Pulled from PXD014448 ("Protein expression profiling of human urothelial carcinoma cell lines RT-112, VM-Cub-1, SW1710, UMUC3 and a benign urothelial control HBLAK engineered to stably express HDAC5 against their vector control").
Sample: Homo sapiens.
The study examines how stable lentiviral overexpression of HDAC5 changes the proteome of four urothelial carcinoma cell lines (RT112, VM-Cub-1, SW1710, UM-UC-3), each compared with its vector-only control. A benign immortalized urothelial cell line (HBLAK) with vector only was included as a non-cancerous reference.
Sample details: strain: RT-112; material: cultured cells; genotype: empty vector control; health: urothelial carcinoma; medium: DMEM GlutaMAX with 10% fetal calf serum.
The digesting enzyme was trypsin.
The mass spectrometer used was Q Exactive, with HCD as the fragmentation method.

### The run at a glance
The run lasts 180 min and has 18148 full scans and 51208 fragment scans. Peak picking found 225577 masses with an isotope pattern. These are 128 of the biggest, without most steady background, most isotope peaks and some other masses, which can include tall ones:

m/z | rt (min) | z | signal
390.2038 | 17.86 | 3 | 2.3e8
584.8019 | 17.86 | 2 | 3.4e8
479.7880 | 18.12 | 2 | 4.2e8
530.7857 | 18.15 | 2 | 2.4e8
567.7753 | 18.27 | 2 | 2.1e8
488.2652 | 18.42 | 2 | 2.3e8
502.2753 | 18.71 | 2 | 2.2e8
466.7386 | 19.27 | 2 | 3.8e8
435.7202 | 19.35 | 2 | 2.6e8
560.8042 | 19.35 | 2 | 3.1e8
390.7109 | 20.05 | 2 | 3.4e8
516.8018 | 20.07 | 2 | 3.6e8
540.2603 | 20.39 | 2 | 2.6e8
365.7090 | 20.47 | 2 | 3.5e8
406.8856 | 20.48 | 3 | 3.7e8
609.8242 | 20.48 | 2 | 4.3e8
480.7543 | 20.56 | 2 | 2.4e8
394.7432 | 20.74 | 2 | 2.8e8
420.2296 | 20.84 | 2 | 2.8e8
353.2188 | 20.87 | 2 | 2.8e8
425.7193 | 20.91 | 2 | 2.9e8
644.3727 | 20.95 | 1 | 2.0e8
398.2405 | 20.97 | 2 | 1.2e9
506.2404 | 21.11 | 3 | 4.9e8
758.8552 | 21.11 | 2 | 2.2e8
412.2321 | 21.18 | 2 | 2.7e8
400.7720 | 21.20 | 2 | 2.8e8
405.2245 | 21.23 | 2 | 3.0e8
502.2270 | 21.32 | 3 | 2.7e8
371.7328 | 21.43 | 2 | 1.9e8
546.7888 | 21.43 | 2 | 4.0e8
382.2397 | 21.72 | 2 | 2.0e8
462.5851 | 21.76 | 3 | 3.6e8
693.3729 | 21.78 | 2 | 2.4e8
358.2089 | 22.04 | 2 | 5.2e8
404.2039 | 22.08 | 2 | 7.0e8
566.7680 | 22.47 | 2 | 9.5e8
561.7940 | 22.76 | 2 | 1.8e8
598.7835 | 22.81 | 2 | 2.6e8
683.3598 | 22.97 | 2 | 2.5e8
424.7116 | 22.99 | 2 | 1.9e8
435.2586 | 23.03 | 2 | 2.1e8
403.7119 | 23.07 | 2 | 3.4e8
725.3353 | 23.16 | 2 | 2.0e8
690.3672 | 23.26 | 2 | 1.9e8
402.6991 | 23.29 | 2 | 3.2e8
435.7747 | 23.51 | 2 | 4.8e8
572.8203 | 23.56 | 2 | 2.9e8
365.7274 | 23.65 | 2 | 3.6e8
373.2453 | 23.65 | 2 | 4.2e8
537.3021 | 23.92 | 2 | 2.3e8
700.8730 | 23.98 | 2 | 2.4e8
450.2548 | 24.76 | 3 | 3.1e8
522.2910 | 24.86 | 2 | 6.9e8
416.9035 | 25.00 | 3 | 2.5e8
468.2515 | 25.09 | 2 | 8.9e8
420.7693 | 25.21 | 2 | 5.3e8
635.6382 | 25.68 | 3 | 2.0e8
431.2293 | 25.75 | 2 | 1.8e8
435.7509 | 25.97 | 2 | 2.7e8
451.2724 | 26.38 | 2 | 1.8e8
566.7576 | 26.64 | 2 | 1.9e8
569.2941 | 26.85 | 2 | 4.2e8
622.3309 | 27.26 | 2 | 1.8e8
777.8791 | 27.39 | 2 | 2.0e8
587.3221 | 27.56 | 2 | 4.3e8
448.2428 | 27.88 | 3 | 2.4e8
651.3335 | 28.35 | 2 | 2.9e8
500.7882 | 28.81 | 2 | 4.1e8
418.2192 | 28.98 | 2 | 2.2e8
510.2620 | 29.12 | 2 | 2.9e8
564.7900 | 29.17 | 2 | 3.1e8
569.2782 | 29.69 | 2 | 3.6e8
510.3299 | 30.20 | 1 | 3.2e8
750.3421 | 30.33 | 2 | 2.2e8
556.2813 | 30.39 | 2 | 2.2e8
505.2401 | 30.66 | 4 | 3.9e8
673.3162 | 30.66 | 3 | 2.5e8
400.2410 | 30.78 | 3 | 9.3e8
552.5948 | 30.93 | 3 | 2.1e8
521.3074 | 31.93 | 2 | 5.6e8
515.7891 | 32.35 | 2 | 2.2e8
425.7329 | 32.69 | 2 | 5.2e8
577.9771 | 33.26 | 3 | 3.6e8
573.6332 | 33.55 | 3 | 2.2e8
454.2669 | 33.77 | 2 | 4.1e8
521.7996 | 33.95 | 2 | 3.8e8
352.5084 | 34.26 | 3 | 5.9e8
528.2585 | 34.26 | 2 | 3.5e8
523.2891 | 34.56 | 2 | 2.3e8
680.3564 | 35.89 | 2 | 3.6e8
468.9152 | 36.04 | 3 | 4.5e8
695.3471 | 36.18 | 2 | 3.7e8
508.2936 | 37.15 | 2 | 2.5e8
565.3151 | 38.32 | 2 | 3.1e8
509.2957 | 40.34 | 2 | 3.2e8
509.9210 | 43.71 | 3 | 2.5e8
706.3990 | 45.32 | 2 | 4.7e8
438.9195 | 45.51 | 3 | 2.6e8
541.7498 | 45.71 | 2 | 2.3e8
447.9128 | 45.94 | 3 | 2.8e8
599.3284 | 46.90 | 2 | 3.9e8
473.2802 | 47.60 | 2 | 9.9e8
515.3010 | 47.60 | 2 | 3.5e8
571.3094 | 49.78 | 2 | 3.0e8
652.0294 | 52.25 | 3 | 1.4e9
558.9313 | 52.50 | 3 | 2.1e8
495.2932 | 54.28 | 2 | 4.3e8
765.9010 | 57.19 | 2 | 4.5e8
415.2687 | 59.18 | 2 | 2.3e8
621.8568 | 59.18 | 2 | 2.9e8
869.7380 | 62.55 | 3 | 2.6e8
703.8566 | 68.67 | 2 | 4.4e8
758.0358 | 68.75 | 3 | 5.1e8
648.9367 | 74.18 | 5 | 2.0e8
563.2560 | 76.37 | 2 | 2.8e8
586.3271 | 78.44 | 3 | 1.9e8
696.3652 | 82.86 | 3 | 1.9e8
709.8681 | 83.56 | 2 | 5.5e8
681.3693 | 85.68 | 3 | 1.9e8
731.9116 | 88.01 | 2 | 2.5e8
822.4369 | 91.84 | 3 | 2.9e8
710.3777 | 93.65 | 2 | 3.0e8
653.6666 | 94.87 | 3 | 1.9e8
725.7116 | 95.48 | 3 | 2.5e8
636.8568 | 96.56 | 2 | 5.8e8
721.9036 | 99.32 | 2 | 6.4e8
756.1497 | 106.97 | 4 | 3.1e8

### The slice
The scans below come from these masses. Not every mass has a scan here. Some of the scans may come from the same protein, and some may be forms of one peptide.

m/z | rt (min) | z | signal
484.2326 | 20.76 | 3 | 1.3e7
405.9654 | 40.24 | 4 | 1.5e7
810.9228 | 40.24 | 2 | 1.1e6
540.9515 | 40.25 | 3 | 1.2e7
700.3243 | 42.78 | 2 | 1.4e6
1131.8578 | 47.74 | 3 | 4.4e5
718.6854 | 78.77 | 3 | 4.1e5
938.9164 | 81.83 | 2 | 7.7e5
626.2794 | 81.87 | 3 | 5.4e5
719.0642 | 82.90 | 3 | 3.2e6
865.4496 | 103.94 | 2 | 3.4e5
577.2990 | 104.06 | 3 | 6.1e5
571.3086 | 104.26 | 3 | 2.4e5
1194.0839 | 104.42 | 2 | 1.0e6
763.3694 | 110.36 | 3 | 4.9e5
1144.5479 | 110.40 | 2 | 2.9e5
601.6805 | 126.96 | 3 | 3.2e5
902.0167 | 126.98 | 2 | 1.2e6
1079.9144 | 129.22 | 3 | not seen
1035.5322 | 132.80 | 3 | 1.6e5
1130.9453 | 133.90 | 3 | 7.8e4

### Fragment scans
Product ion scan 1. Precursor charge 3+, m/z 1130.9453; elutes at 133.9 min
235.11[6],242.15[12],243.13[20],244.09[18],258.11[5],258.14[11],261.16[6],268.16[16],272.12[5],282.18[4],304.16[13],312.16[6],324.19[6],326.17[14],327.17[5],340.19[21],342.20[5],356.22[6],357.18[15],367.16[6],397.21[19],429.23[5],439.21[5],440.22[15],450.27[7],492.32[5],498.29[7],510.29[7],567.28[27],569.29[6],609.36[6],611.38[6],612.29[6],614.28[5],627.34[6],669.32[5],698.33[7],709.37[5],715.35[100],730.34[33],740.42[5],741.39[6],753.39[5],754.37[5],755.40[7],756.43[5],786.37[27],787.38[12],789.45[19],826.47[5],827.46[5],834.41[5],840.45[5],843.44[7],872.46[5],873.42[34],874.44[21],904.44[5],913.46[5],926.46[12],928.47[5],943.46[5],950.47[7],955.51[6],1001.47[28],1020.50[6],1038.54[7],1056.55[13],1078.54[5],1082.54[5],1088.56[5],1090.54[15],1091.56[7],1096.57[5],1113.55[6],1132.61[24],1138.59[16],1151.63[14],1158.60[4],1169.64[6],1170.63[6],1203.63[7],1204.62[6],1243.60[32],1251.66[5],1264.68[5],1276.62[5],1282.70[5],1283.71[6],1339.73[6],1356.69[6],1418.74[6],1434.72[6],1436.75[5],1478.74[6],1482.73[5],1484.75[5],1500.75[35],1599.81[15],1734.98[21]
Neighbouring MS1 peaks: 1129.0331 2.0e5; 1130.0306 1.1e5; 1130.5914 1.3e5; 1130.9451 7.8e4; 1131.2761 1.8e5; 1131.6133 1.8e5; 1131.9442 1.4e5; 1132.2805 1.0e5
Sequence: LLAEALESQTLLGPLELVGSLLEQSAPWQER
Probability correct: 99%
From: Gasdermin-D (GSDMD, P57764)
Explained peaks:
- 258.14: int. GSL
- 268.16: int. LGP
- 272.12: int. AEA
- 304.16: y2
- 324.19: int. ELV-H2O
- 340.19: int. PLE
- 342.20: int. ELV
- 356.22: int. LEL
- 397.21: int. GPLE
- 498.29: b5
- 609.36: int. PLELVG
- 611.38: b6
- 698.33: y5-NH3
- 715.35: y5
- 740.42: b7
- 827.46: b8
- 873.42: y7
- 955.51: b9
- 1001.47: y8
- 1038.54: b10-H2O
- 1056.55: b10
- 1151.63: b11-H2O
- 1169.64: b11
- 1243.60: y10
- 1282.70: b12
- 1283.71: b12 M+1
- 1339.73: b13
- 1356.69: y11
- 1482.73: y13-H2O
- 1500.75: y13
- 1599.81: y14

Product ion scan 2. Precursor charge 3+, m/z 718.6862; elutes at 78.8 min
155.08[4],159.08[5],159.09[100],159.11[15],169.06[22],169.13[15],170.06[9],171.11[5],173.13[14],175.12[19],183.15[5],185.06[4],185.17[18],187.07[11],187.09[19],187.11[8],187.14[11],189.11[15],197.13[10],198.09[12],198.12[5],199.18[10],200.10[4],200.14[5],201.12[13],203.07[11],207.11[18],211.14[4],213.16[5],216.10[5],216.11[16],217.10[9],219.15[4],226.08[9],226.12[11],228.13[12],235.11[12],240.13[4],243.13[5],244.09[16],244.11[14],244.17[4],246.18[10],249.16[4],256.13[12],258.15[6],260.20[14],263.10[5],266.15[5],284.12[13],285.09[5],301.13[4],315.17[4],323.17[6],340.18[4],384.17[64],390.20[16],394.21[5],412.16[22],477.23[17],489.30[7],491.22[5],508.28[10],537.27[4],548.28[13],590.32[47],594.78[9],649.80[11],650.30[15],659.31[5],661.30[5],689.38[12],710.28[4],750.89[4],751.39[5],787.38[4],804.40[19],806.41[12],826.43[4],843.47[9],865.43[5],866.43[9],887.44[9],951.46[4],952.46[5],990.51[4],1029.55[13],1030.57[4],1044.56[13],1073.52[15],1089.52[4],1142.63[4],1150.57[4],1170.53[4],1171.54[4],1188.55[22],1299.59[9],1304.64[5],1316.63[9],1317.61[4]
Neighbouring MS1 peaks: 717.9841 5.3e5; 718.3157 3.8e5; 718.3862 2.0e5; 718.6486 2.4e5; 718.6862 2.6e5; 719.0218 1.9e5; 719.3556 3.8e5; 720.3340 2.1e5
Sequence: (cam)-APPAPGPASGGSGEVDELFDVK
Probability correct: 40%
Runners-up: something else (60%)
From: Coatomer subunit epsilon (COPE, O14579), if the peptide is right
Explained peaks:
- 198.12: a2
- 226.12: b2
- 246.18: y2
- 323.17: b3
- 394.21: b4
- 508.28: y4
- 548.28: b6
- 865.43: y7
- 1150.57: y10

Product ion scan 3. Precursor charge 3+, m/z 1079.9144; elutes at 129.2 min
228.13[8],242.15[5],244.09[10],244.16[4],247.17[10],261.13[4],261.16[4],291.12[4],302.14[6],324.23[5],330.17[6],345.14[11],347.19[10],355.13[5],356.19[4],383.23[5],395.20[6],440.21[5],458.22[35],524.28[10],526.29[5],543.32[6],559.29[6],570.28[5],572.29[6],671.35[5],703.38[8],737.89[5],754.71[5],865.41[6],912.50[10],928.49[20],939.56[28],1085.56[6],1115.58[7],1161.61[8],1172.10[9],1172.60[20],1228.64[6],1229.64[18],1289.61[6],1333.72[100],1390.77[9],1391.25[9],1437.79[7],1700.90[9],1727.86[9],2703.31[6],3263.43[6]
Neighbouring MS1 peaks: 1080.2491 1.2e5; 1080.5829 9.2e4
Sequence: LTDQLPLIIVC(cam)DRFDFVHDLVLYLYR with an M+1 precursor
Probability correct: 90%
From: Clathrin heavy chain 1 (CLTC, Q00610)
Explained peaks:
- 242.15: int. QL
- 244.09: int. DQ
- 324.23: int. LPL
- 330.17: b3
- 345.14: int. TDQ
- 440.21: b4-H2O
- 458.22: b4
- 928.49: y14^2
- 939.56: y7
- 1172.10: y18^2
- 1172.60: y18^2 M+1
- 1228.64: y19^2
- 1333.72: y21^2
- 1437.79: y11

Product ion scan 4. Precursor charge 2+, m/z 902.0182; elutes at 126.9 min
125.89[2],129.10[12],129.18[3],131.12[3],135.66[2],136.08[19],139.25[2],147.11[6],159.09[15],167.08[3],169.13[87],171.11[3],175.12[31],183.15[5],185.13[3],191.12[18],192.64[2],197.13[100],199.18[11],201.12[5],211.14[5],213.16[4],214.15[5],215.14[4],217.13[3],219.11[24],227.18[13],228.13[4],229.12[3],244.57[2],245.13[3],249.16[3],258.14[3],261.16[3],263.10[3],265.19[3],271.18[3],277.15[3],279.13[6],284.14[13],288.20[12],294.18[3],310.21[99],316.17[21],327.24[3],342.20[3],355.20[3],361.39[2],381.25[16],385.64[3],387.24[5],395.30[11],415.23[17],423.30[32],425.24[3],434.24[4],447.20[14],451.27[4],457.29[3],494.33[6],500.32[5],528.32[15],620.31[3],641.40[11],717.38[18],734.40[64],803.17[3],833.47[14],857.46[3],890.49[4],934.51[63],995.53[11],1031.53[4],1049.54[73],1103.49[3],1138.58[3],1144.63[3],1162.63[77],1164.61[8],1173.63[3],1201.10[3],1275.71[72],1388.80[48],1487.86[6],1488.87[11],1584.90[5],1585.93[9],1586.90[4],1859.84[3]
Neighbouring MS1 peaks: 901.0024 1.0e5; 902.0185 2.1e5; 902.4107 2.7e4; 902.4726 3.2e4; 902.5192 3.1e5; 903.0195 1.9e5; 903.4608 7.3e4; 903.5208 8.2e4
Sequence: AFPVLLLDTVPWYLR
Probability correct: 99%
From: GPI-anchor transamidase component PIGT (PIGT, Q969N2)
Explained peaks:
- 136.08: imm Y
- 159.09: imm W
- 169.13: int. PV-CO
- 175.12: y1
- 191.12: a2
- 197.13: int. PV
- 199.18: int. LL-CO
- 201.12: int. TV
- 213.16: int. VL
- 217.13: int. FP-CO
- 219.11: b2
- 227.18: int. LL
- 229.12: int. LD
- 245.13: int. FP
- 249.16: int. YL-CO
- 271.18: y2-NH3
- 277.15: int. YL
- 284.14: int. PW
- 288.20: y2
- 310.21: int. PVL
- 316.17: b3
- 342.20: int. LLD
- 387.24: a4
- 415.23: b4
- 423.30: int. PVLL
- 434.24: y3-NH3
- 447.20: int. PWY
- 451.27: y3
- 500.32: a5
- 528.32: b5
- 620.31: y4-NH3
- 641.40: b6
- 717.38: y5-NH3
- 734.40: y5
- 833.47: y6
- 934.51: y7
- 1031.53: y8-H2O
- 1049.54: y8
- 1144.63: y9-H2O
- 1162.63: y9
- 1275.71: y10
- 1388.80: y11
- 1487.86: y12
- 1584.90: y13

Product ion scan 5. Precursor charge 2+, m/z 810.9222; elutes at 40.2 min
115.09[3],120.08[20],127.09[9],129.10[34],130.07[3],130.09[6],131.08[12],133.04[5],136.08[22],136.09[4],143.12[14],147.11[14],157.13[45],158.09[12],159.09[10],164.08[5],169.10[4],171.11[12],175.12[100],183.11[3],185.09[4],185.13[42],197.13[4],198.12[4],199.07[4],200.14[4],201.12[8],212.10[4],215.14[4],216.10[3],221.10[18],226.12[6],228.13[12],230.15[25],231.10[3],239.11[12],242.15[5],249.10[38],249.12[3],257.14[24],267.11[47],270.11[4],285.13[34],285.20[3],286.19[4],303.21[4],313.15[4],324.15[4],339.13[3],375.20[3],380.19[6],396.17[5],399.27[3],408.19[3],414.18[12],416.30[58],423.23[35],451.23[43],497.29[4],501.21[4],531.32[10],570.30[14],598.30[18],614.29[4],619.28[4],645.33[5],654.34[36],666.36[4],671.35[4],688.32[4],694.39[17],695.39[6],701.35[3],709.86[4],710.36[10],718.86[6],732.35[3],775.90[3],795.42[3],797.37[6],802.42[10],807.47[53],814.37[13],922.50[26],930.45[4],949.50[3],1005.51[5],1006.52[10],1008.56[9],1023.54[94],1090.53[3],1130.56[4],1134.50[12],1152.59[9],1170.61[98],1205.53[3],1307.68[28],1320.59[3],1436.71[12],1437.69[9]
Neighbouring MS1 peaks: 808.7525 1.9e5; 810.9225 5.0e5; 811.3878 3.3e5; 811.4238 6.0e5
Sequence: ALEHFTDLYDIKR
Probability correct: 99%
From: Clathrin heavy chain 1 (CLTC, Q00610)
Explained peaks:
- 120.08: imm F
- 136.08: imm Y
- 157.13: a2
- 158.09: y1-NH3
- 175.12: y1
- 185.13: b2
- 239.11: int. EH-CO
- 249.10: int. EH-H2O
- 249.12: int. FT
- 257.14: int. HF-CO
- 267.11: int. EH
- 285.13: int. HF
- 285.20: y2-H2O
- 286.19: y2-NH3
- 303.21: y2
- 380.19: int. LEH
- 396.17: int. EHF-H2O
- 399.27: y3-NH3
- 414.18: int. EHF
- 416.30: y3
- 423.23: a4
- 451.23: b4
- 501.21: int. HFTD
- 531.32: y4
- 570.30: a5
- 598.30: b5
- 645.33: y10-H2O^2
- 654.34: y10^2
- 694.39: y5
- 709.86: y11-H2O^2
- 718.86: y11^2
- 807.47: y6
- 814.37: b7
- 922.50: y7
- 1006.52: y8-NH3
- 1023.54: y8
- 1170.61: y9
- 1307.68: y10
- 1436.71: y11

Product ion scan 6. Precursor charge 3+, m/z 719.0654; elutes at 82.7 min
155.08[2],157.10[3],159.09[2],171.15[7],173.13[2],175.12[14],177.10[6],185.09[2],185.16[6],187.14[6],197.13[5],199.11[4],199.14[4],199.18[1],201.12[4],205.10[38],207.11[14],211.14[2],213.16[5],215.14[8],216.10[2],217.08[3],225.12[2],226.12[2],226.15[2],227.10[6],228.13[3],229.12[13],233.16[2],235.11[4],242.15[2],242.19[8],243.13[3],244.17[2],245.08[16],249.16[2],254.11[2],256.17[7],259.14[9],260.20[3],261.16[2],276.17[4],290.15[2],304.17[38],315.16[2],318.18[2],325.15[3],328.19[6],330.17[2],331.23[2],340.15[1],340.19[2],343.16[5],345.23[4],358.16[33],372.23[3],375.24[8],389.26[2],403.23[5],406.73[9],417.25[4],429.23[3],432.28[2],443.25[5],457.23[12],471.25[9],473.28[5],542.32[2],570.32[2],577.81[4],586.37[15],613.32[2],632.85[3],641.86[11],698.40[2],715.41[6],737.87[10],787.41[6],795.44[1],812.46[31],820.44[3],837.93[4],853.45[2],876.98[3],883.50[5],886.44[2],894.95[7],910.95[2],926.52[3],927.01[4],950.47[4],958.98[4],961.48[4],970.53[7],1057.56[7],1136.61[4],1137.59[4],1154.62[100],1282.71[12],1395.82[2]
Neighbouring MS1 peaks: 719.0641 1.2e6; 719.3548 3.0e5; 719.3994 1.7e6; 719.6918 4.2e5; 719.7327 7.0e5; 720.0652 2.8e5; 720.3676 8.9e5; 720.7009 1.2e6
Sequence: FGVVLDEIKPSSAPELQAVR
Probability correct: 99%
From: Coatomer subunit epsilon (COPE, O14579)
Explained peaks:
- 157.10: int. GV
- 171.15: int. VV-CO
- 175.12: y1
- 177.10: a2
- 185.09: int. PS
- 185.16: int. VL-CO
- 199.11: int. PE-CO
- 199.14: int. VV
- 201.12: int. LD-CO
- 205.10: b2
- 213.16: int. VL
- 215.14: int. EI-CO
- 217.08: int. DE-CO
- 225.12: int. EI-H2O
- 226.15: int. KP
- 227.10: int. PE
- 229.12: int. LD
- 242.15: int. LQ
- 242.19: int. IK
- 243.13: int. EI
- 245.08: int. DE
- 256.17: int. GVV
- 276.17: a3
- 304.17: b3
- 328.19: int. VLD
- 340.15: int. LDE-H2O
- 340.19: int. PEL
- 343.16: int. PSSA
- 345.23: y3
- 358.16: int. LDE
- 375.24: a4
- 403.23: b4
- 406.73: y7^2
- 457.23: int. VLDE
- 471.25: int. LDEI
- 473.28: y4
- 577.81: y11^2
- 586.37: y5
- 632.85: y12-H2O^2
- 641.86: y12^2
- 698.40: y13^2
- 715.41: y6
- 795.44: y7-NH3
- 812.46: y7
- 820.44: y15^2
- 876.98: y16^2
- 883.50: y8
- 926.52: y17^2
- 970.53: y9
- 1057.56: y10
- 1136.61: y11-H2O
- 1137.59: y11-NH3
- 1154.62: y11
- 1282.71: y12

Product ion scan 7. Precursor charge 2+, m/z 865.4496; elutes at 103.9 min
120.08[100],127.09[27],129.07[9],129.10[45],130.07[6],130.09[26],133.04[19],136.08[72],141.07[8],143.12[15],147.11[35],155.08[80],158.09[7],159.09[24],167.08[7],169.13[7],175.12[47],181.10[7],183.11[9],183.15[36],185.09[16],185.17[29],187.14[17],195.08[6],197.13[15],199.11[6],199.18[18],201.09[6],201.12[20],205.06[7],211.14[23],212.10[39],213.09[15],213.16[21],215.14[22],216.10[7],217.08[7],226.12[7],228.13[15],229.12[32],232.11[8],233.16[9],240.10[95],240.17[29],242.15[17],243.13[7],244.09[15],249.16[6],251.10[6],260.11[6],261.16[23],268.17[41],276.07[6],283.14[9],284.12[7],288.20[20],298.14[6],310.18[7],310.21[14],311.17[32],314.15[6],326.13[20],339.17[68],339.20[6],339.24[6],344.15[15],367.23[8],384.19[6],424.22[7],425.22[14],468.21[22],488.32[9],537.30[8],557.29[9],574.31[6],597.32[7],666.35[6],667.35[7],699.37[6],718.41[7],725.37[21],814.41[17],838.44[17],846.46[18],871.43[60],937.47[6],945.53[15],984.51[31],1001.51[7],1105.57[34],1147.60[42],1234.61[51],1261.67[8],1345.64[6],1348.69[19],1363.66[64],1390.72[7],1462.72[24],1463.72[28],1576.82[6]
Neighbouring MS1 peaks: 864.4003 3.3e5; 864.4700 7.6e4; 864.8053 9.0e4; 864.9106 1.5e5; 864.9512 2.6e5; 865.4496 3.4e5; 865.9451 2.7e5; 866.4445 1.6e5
Sequence: GPIVESYIGFIESYR
Probability correct: 90%
From: Dipeptidyl peptidase 3 (DPP3, Q9NY33)
Explained peaks:
- 120.08: imm F
- 127.09: a2
- 136.08: imm Y
- 155.08: b2
- 158.09: y1-NH3
- 175.12: y1
- 240.17: a3
- 268.17: b3
- 310.21: int. PIV
- 339.24: a4
- 367.23: b4
- 425.22: y3
- 814.41: y6
- 871.43: y7
- 984.51: y8
- 1234.61: y10
- 1345.64: y11-H2O
- 1363.66: y11
- 1462.72: y12
- 1463.72: y12 M+1

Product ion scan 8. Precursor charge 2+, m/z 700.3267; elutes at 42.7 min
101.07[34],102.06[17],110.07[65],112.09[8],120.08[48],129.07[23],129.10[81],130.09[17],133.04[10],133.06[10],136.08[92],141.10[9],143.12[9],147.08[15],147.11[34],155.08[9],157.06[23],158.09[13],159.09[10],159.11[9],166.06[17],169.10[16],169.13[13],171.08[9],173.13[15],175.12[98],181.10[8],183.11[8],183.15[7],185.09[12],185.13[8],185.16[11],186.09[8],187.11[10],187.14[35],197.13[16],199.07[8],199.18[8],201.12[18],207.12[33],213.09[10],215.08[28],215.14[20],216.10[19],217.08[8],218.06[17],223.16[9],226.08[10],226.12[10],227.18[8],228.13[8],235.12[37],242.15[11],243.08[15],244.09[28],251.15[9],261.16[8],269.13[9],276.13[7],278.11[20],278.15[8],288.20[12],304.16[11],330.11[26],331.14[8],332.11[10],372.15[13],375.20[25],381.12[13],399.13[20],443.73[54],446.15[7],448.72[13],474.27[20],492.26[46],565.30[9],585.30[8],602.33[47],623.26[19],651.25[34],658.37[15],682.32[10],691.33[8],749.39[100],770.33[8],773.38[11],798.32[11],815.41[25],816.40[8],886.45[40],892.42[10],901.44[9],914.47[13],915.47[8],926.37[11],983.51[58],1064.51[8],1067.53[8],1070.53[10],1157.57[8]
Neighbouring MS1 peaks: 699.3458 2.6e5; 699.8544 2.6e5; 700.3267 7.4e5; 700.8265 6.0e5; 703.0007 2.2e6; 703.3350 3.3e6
Sequence: unidentified

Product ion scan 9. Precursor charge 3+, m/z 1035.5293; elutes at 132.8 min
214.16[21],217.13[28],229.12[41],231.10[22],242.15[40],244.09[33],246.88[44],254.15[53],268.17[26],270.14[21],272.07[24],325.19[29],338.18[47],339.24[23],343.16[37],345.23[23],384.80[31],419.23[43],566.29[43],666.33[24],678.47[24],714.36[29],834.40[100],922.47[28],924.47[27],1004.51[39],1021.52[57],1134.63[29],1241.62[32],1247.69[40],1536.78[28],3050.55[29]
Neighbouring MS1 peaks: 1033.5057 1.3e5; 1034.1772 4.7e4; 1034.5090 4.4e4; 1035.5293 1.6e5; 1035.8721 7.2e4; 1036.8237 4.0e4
Sequence: GPVIALEFNGDGAVEVC(cam)Q(deam)LIVNEIFNGTK
Probability correct: 40%
Runners-up: GPVIALEFNGDGAVEVC(cam)QLIVNEIFNGTK with an M+1 precursor (40%); something else (20%)
From: Protein XRP2 (RP2, O75695)
Explained peaks for the leading candidate:
- 244.09: int. DGA
- 254.15: b3
- 343.16: int. VNE
- 419.23: y4
- 566.29: y5
- 922.47: y8
- 924.47: b9-NH3
- 1004.51: y9-NH3
- 1021.52: y9
- 1134.63: y10
- 1241.62: b13
- 1247.69: y11
- 1536.78: y13

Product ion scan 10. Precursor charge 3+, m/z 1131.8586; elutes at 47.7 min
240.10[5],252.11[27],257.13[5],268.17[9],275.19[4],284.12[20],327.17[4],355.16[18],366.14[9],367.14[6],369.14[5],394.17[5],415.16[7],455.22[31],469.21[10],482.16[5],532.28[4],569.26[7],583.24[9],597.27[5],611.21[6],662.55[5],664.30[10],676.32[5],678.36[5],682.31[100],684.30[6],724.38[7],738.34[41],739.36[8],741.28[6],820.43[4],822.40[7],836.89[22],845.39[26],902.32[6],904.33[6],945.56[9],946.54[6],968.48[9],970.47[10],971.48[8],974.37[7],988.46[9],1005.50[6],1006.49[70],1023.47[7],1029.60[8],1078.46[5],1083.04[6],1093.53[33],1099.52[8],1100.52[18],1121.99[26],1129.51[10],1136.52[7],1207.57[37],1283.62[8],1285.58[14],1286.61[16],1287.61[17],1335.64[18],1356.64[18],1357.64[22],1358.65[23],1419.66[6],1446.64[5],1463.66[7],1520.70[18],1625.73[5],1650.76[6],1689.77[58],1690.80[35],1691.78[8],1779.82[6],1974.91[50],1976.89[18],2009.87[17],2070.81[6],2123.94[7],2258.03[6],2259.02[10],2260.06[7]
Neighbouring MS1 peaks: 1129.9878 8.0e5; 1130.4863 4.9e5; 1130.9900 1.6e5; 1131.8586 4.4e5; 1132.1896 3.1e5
Sequence: GGQGDPAVPTQQPADPSTPEQQNSPSGSEQFVR
Probability correct: 90%
From: Zinc finger protein 185 (ZNF185, O15231)
Explained peaks:
- 268.17: int. PAV
- 284.12: int. DPA
- 327.17: int. PTQ
- 355.16: int. PEQ
- 415.16: b5
- 455.22: y8^2
- 532.28: y4-NH3
- 583.24: b7
- 597.27: int. PEQQN
- 664.30: b8-H2O
- 678.36: y5
- 682.31: b8
- 822.40: y7
- 836.89: y15-NH3^2
- 845.39: y15^2
- 1006.49: y9
- 1093.53: y10
- 1129.51: y21^2
- 1136.52: b12
- 1207.57: y11
- 1286.61: b14-H2O
- 1287.61: b14-NH3
- 1335.64: y12
- 1356.64: y25^2
- 1419.66: b15
- 1446.64: y13-NH3
- 1463.66: y13
- 1689.77: y15
- 1974.91: y18
- 2258.03: y21
- 2259.02: y21 M+1

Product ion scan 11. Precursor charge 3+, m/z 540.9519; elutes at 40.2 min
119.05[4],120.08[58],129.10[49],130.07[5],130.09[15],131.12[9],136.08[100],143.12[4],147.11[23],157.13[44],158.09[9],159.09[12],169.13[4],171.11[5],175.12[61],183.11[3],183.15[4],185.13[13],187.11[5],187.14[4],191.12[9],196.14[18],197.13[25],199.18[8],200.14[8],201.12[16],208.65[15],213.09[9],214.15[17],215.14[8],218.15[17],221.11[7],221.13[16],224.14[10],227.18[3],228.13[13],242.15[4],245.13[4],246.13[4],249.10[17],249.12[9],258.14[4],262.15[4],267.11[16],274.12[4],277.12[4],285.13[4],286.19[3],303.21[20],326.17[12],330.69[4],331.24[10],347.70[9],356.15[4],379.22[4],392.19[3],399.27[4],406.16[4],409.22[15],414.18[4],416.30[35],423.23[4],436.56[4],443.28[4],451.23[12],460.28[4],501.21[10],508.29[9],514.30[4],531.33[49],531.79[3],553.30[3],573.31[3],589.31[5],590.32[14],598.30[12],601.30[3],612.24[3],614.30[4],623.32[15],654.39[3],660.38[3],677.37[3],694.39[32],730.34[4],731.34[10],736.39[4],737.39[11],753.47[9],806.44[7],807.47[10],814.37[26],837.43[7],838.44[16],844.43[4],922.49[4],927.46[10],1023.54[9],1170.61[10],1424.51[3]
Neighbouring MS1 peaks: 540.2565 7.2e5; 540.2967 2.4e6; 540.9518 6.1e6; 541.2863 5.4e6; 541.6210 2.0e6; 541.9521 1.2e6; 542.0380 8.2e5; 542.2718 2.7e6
The same neutral mass as scan 5, in a different charge state and at about the same time. Shared peaks include scan 5's y2, y3, y4, y5, y6, y7, y8 and y9.
Sequence: ALEHFTDLYDIKR
Probability correct: 99%
From: Clathrin heavy chain 1 (CLTC, Q00610)
Explained peaks:
- 120.08: imm F
- 136.08: imm Y
- 157.13: a2
- 158.09: y1-NH3
- 175.12: y1
- 185.13: b2
- 200.14: y3-NH3^2
- 208.65: y3^2
- 221.13: int. FT-CO
- 249.10: int. EH-H2O
- 249.12: int. FT
- 267.11: int. EH
- 285.13: int. HF
- 286.19: y2-NH3
- 303.21: y2
- 347.70: y5^2
- 399.27: y3-NH3
- 414.18: int. EHF
- 416.30: y3
- 423.23: a4
- 436.56: y10^3
- 451.23: b4
- 501.21: int. HFTD
- 514.30: y4-NH3
- 531.33: y4
- 598.30: b5
- 694.39: y5
- 807.47: y6
- 814.37: b7
- 922.49: y7
- 927.46: b8
- 1023.54: y8
- 1170.61: y9

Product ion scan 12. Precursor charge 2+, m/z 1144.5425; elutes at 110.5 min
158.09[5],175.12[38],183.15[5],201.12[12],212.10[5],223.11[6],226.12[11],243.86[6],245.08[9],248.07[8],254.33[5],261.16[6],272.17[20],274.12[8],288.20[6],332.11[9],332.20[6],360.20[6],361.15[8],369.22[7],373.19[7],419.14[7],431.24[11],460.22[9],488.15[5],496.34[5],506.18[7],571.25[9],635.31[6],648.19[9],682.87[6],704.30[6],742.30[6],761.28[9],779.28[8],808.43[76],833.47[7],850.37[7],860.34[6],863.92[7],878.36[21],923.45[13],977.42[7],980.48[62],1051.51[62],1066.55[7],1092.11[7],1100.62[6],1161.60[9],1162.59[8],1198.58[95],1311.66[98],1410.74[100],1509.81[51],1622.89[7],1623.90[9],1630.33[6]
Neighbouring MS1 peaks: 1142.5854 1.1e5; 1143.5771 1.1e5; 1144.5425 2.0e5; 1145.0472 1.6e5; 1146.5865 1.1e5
Sequence: SSDESC(cam)LVVLFAGDYTIANAR
Probability correct: 90%
From: Protein XRP2 (RP2, O75695)
Explained peaks:
- 158.09: y1-NH3
- 175.12: y1
- 245.08: int. DE
- 248.07: int. SC(cam)
- 261.16: int. LF
- 274.12: int. C(cam)L
- 332.11: int. SDE
- 332.20: int. LFA
- 360.20: y3
- 361.15: int. SC(cam)L
- 373.19: int. C(cam)LV
- 419.14: b4
- 431.24: y4
- 460.22: int. SC(cam)LV
- 488.15: b5-H2O
- 506.18: b5
- 648.19: b6-H2O
- 761.28: b7-H2O
- 779.28: b7
- 808.43: y7
- 860.34: b8-H2O
- 878.36: b8
- 923.45: y8
- 977.42: b9
- 980.48: y9
- 1051.51: y10
- 1198.58: y11
- 1311.66: y12
- 1410.74: y13
- 1509.81: y14
- 1622.89: y15
- 1623.90: y15 M+1

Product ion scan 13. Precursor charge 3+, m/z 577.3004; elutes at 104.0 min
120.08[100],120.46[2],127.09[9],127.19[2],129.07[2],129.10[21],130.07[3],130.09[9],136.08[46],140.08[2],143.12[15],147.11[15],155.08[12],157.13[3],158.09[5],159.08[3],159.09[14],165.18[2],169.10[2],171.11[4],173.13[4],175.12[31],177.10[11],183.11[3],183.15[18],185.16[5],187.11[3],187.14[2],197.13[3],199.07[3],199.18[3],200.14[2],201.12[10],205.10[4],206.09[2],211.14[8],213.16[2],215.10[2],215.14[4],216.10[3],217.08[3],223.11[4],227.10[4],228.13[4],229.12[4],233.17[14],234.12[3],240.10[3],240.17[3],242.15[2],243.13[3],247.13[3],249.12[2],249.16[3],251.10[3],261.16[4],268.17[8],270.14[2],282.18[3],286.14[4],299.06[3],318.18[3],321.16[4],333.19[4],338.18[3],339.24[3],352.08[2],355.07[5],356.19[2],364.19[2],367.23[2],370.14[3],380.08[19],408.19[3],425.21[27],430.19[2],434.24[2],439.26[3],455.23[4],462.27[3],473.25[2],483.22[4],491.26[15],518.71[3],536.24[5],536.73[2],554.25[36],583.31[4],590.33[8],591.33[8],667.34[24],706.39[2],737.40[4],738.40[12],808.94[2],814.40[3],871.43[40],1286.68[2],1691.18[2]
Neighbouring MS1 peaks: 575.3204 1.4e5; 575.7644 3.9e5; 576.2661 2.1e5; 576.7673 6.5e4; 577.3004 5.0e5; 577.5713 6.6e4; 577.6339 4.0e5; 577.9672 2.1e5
Same neutral mass as scan 7, in a different charge state and at about the same time. Recurring here: that scan's b2, b3, b4, y1, y3, y6 and y7.
Sequence: GPIVESYIGFIESYR
Probability correct: 99%
From: Dipeptidyl peptidase 3 (DPP3, Q9NY33)
Explained peaks:
- 120.08: imm F
- 127.09: a2
- 136.08: imm Y
- 143.12: int. IG-CO
- 155.08: b2
- 158.09: y1-NH3
- 171.11: int. IG
- 175.12: y1
- 177.10: int. GF-CO
- 183.15: int. PI-CO
- 185.16: int. IV-CO
- 199.07: int. ES-H2O
- 201.12: int. VE-CO
- 205.10: int. GF
- 211.14: int. PI
- 213.16: int. IV
- 215.14: int. IE-CO
- 217.08: int. ES
- 223.11: int. SY-CO
- 229.12: int. VE
- 233.17: int. FI-CO
- 240.17: a3
- 243.13: int. IE
- 251.10: int. SY
- 261.16: int. FI
- 268.17: b3
- 318.18: int. IGF
- 321.16: y2-NH3
- 338.18: y2
- 339.24: a4
- 364.19: int. SYI
- 367.23: b4
- 408.19: y3-NH3
- 425.21: y3
- 439.26: int. PIVE
- 536.24: y4-H2O
- 554.25: y4
- 583.31: b6
- 667.34: y5
- 814.40: y6
- 871.43: y7

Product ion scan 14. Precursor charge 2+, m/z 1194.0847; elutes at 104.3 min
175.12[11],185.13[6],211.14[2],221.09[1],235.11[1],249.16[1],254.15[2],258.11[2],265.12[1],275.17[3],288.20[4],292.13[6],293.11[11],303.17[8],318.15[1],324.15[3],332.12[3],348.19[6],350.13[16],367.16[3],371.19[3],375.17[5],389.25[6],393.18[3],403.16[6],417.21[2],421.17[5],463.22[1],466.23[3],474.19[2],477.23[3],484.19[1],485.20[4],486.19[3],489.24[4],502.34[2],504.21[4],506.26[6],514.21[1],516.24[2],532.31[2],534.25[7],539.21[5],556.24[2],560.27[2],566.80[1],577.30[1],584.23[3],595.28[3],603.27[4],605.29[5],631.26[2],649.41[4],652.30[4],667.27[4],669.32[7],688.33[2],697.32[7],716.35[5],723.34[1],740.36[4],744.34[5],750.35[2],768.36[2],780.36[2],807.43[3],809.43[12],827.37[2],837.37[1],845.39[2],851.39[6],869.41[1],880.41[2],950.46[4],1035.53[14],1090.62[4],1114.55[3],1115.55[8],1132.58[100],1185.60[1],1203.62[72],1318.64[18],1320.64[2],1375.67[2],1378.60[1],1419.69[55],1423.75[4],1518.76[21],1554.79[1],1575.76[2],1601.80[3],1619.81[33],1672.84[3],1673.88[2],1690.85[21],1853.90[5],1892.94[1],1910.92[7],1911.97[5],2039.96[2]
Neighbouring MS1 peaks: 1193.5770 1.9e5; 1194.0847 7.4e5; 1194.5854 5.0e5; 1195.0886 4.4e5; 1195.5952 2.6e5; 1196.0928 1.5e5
Sequence: ALYEGYATVTDAPPEC(cam)FLTLR
Probability correct: 99%
From: Dipeptidyl peptidase 3 (DPP3, Q9NY33)
Explained peaks:
- 175.12: y1
- 185.13: b2
- 221.09: int. GY
- 235.11: int. YA
- 265.12: int. YE-CO
- 288.20: y2
- 292.13: int. GYA
- 293.11: int. YE
- 324.15: int. PPE
- 332.12: int. YEG-H2O
- 348.19: b3
- 350.13: int. YEG
- 389.25: y3
- 393.18: int. GYAT
- 421.17: int. EGYA
- 463.22: int. LYEG
- 477.23: b4
- 484.19: int. PPEC(cam)
- 502.34: y4
- 506.26: a5
- 516.24: b5-H2O
- 534.25: b5
- 631.26: int. PPEC(cam)F
- 649.41: y5
- 669.32: a6
- 697.32: b6
- 740.36: a7
- 744.34: int. PPEC(cam)FL
- 750.35: b7-H2O
- 768.36: b7
- 809.43: y6
- 851.39: b8-H2O
- 869.41: b8
- 950.46: b9-H2O
- 1035.53: y8
- 1115.55: y9-NH3
- 1132.58: y9
- 1185.60: y10-H2O
- 1203.62: y10
- 1318.64: y11
- 1419.69: y12
- 1518.76: y13
- 1601.80: y14-H2O
- 1619.81: y14
- 1672.84: y15-H2O
- 1690.85: y15
- 1853.90: y16
- 1892.94: y17-H2O
- 1910.92: y17
- 2039.96: y18

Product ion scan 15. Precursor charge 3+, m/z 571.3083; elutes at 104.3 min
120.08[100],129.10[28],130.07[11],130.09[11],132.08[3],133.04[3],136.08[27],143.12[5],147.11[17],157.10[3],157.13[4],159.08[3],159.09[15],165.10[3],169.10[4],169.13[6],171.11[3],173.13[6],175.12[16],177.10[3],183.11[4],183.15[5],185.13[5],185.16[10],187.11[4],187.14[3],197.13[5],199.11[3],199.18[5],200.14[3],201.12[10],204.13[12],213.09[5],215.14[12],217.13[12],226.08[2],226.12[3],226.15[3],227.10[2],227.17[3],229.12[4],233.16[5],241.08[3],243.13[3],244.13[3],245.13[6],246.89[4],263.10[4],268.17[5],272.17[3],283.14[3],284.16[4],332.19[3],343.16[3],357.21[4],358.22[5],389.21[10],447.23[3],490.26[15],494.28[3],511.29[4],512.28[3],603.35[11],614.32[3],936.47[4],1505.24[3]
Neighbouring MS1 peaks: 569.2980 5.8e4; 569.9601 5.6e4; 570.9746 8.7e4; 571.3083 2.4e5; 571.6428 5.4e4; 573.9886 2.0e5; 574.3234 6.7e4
Sequence: QTLSVVFDAFITGQGK with an M+1 precursor
Probability correct: 90%
From: GPI-anchor transamidase component PIGT (PIGT, Q969N2)
Explained peaks:
- 120.08: imm F
- 129.10: y1-H2O
- 130.09: y1-NH3
- 147.11: y1
- 187.11: y2-NH3
- 204.13: y2
- 213.09: b2-NH3
- 332.19: y3
- 389.21: y4
- 490.26: y5
- 511.29: b5-H2O
- 603.35: y6
- 936.47: y9

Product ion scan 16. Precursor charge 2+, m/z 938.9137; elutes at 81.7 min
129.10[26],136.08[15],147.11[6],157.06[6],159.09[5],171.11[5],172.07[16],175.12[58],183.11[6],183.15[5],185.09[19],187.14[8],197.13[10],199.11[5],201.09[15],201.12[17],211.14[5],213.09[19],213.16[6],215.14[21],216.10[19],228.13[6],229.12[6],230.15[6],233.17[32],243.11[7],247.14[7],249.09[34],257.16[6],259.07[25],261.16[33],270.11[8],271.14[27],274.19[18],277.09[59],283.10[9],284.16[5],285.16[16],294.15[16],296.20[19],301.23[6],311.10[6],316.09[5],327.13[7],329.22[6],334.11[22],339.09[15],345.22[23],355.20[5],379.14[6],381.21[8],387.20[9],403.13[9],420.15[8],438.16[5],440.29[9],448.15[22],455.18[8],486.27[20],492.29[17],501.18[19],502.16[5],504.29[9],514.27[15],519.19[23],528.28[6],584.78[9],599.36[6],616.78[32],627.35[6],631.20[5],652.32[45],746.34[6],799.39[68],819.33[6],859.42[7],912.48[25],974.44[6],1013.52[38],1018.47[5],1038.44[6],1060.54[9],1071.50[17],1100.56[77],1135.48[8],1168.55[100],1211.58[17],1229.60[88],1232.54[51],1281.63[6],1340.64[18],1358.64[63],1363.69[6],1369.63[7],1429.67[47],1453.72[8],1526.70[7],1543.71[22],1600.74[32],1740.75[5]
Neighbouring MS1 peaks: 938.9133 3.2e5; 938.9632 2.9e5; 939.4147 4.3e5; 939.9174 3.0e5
Sequence: M(ox)EGNAEESTLFC(cam)FAVR
Probability correct: 99%
From: Clathrin heavy chain 1 (CLTC, Q00610)
Explained peaks:
- 171.11: int. AV
- 172.07: int. GN
- 175.12: y1
- 187.14: int. TL-CO
- 197.13: int. TL-H2O
- 201.09: int. AE
- 213.09: b2-CH4SO
- 215.14: int. TL
- 233.17: int. LF-CO
- 243.11: int. GNA
- 249.09: a2
- 257.16: y2-NH3
- 259.07: b2-H2O
- 261.16: int. LF
- 270.11: b3-CH4SO
- 274.19: y2
- 277.09: b2
- 316.09: b3-H2O
- 334.11: b3
- 345.22: y3
- 379.14: int. C(cam)FA
- 420.15: a4
- 448.15: b4
- 492.29: y4
- 502.16: b5-NH3
- 519.19: b5
- 631.20: b6-NH3
- 652.32: y5
- 799.39: y6
- 912.48: y7
- 1013.52: y8
- 1100.56: y9
- 1211.58: y10-H2O
- 1229.60: y10
- 1340.64: y11-H2O
- 1358.64: y11
- 1429.67: y12
- 1526.70: y13-NH3
- 1543.71: y13
- 1600.74: y14

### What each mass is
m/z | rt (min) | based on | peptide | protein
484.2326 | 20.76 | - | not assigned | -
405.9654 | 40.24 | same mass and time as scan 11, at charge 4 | ALEHFTDLYDIKR | CLTC
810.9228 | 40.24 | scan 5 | ALEHFTDLYDIKR | CLTC
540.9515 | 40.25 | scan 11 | ALEHFTDLYDIKR | CLTC
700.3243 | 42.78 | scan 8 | not assigned | -
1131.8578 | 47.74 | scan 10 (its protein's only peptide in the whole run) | GGQGDPAVPTQQPADPSTPEQQNSPSGSEQFVR | ZNF185 (rests on one peptide)
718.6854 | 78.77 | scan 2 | (cam)-APPAPGPASGGSGEVDELFDVK (only a guess) | COPE, if the peptide is right
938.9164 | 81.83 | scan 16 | M(ox)EGNAEESTLFC(cam)FAVR | CLTC
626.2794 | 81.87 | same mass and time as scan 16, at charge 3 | M(ox)EGNAEESTLFC(cam)FAVR | CLTC
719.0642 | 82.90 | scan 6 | FGVVLDEIKPSSAPELQAVR | COPE
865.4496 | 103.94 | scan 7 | GPIVESYIGFIESYR | DPP3
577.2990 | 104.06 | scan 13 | GPIVESYIGFIESYR | DPP3
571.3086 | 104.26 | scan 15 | QTLSVVFDAFITGQGK with an M+1 precursor | PIGT
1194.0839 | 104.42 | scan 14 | ALYEGYATVTDAPPEC(cam)FLTLR | DPP3
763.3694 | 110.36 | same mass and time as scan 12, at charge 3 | SSDESC(cam)LVVLFAGDYTIANAR | RP2
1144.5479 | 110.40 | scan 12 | SSDESC(cam)LVVLFAGDYTIANAR | RP2
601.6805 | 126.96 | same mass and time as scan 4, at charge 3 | AFPVLLLDTVPWYLR | PIGT
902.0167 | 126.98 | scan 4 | AFPVLLLDTVPWYLR | PIGT
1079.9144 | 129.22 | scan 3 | LTDQLPLIIVC(cam)DRFDFVHDLVLYLYR with an M+1 precursor | CLTC
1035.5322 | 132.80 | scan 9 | GPVIALEFNGDGAVEVC(cam)Q(deam)LIVNEIFNGTK (uncertain) | RP2
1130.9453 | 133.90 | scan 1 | LLAEALESQTLLGPLELVGSLLEQSAPWQER | GSDMD

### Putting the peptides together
- Scans 3, 5, 11 and 16: 3 peptides of Clathrin heavy chain 1 (CLTC, Q00610). These scans cover residues 206-221, 626-638 and 768-793 of its 1675 residues.
- Scans 4 and 15: 2 peptides of GPI-anchor transamidase component PIGT (PIGT, Q969N2). These scans cover residues 240-255 and 380-394 of its 578 residues.
- Scans 7, 13 and 14: 2 peptides of Dipeptidyl peptidase 3 (DPP3, Q9NY33). These scans cover residues 305-319 and 639-659 of its 737 residues.
- Scans 9 and 12: 2 peptides of Protein XRP2 (RP2, O75695). These scans cover residues 231-251 and 295-323 of its 350 residues.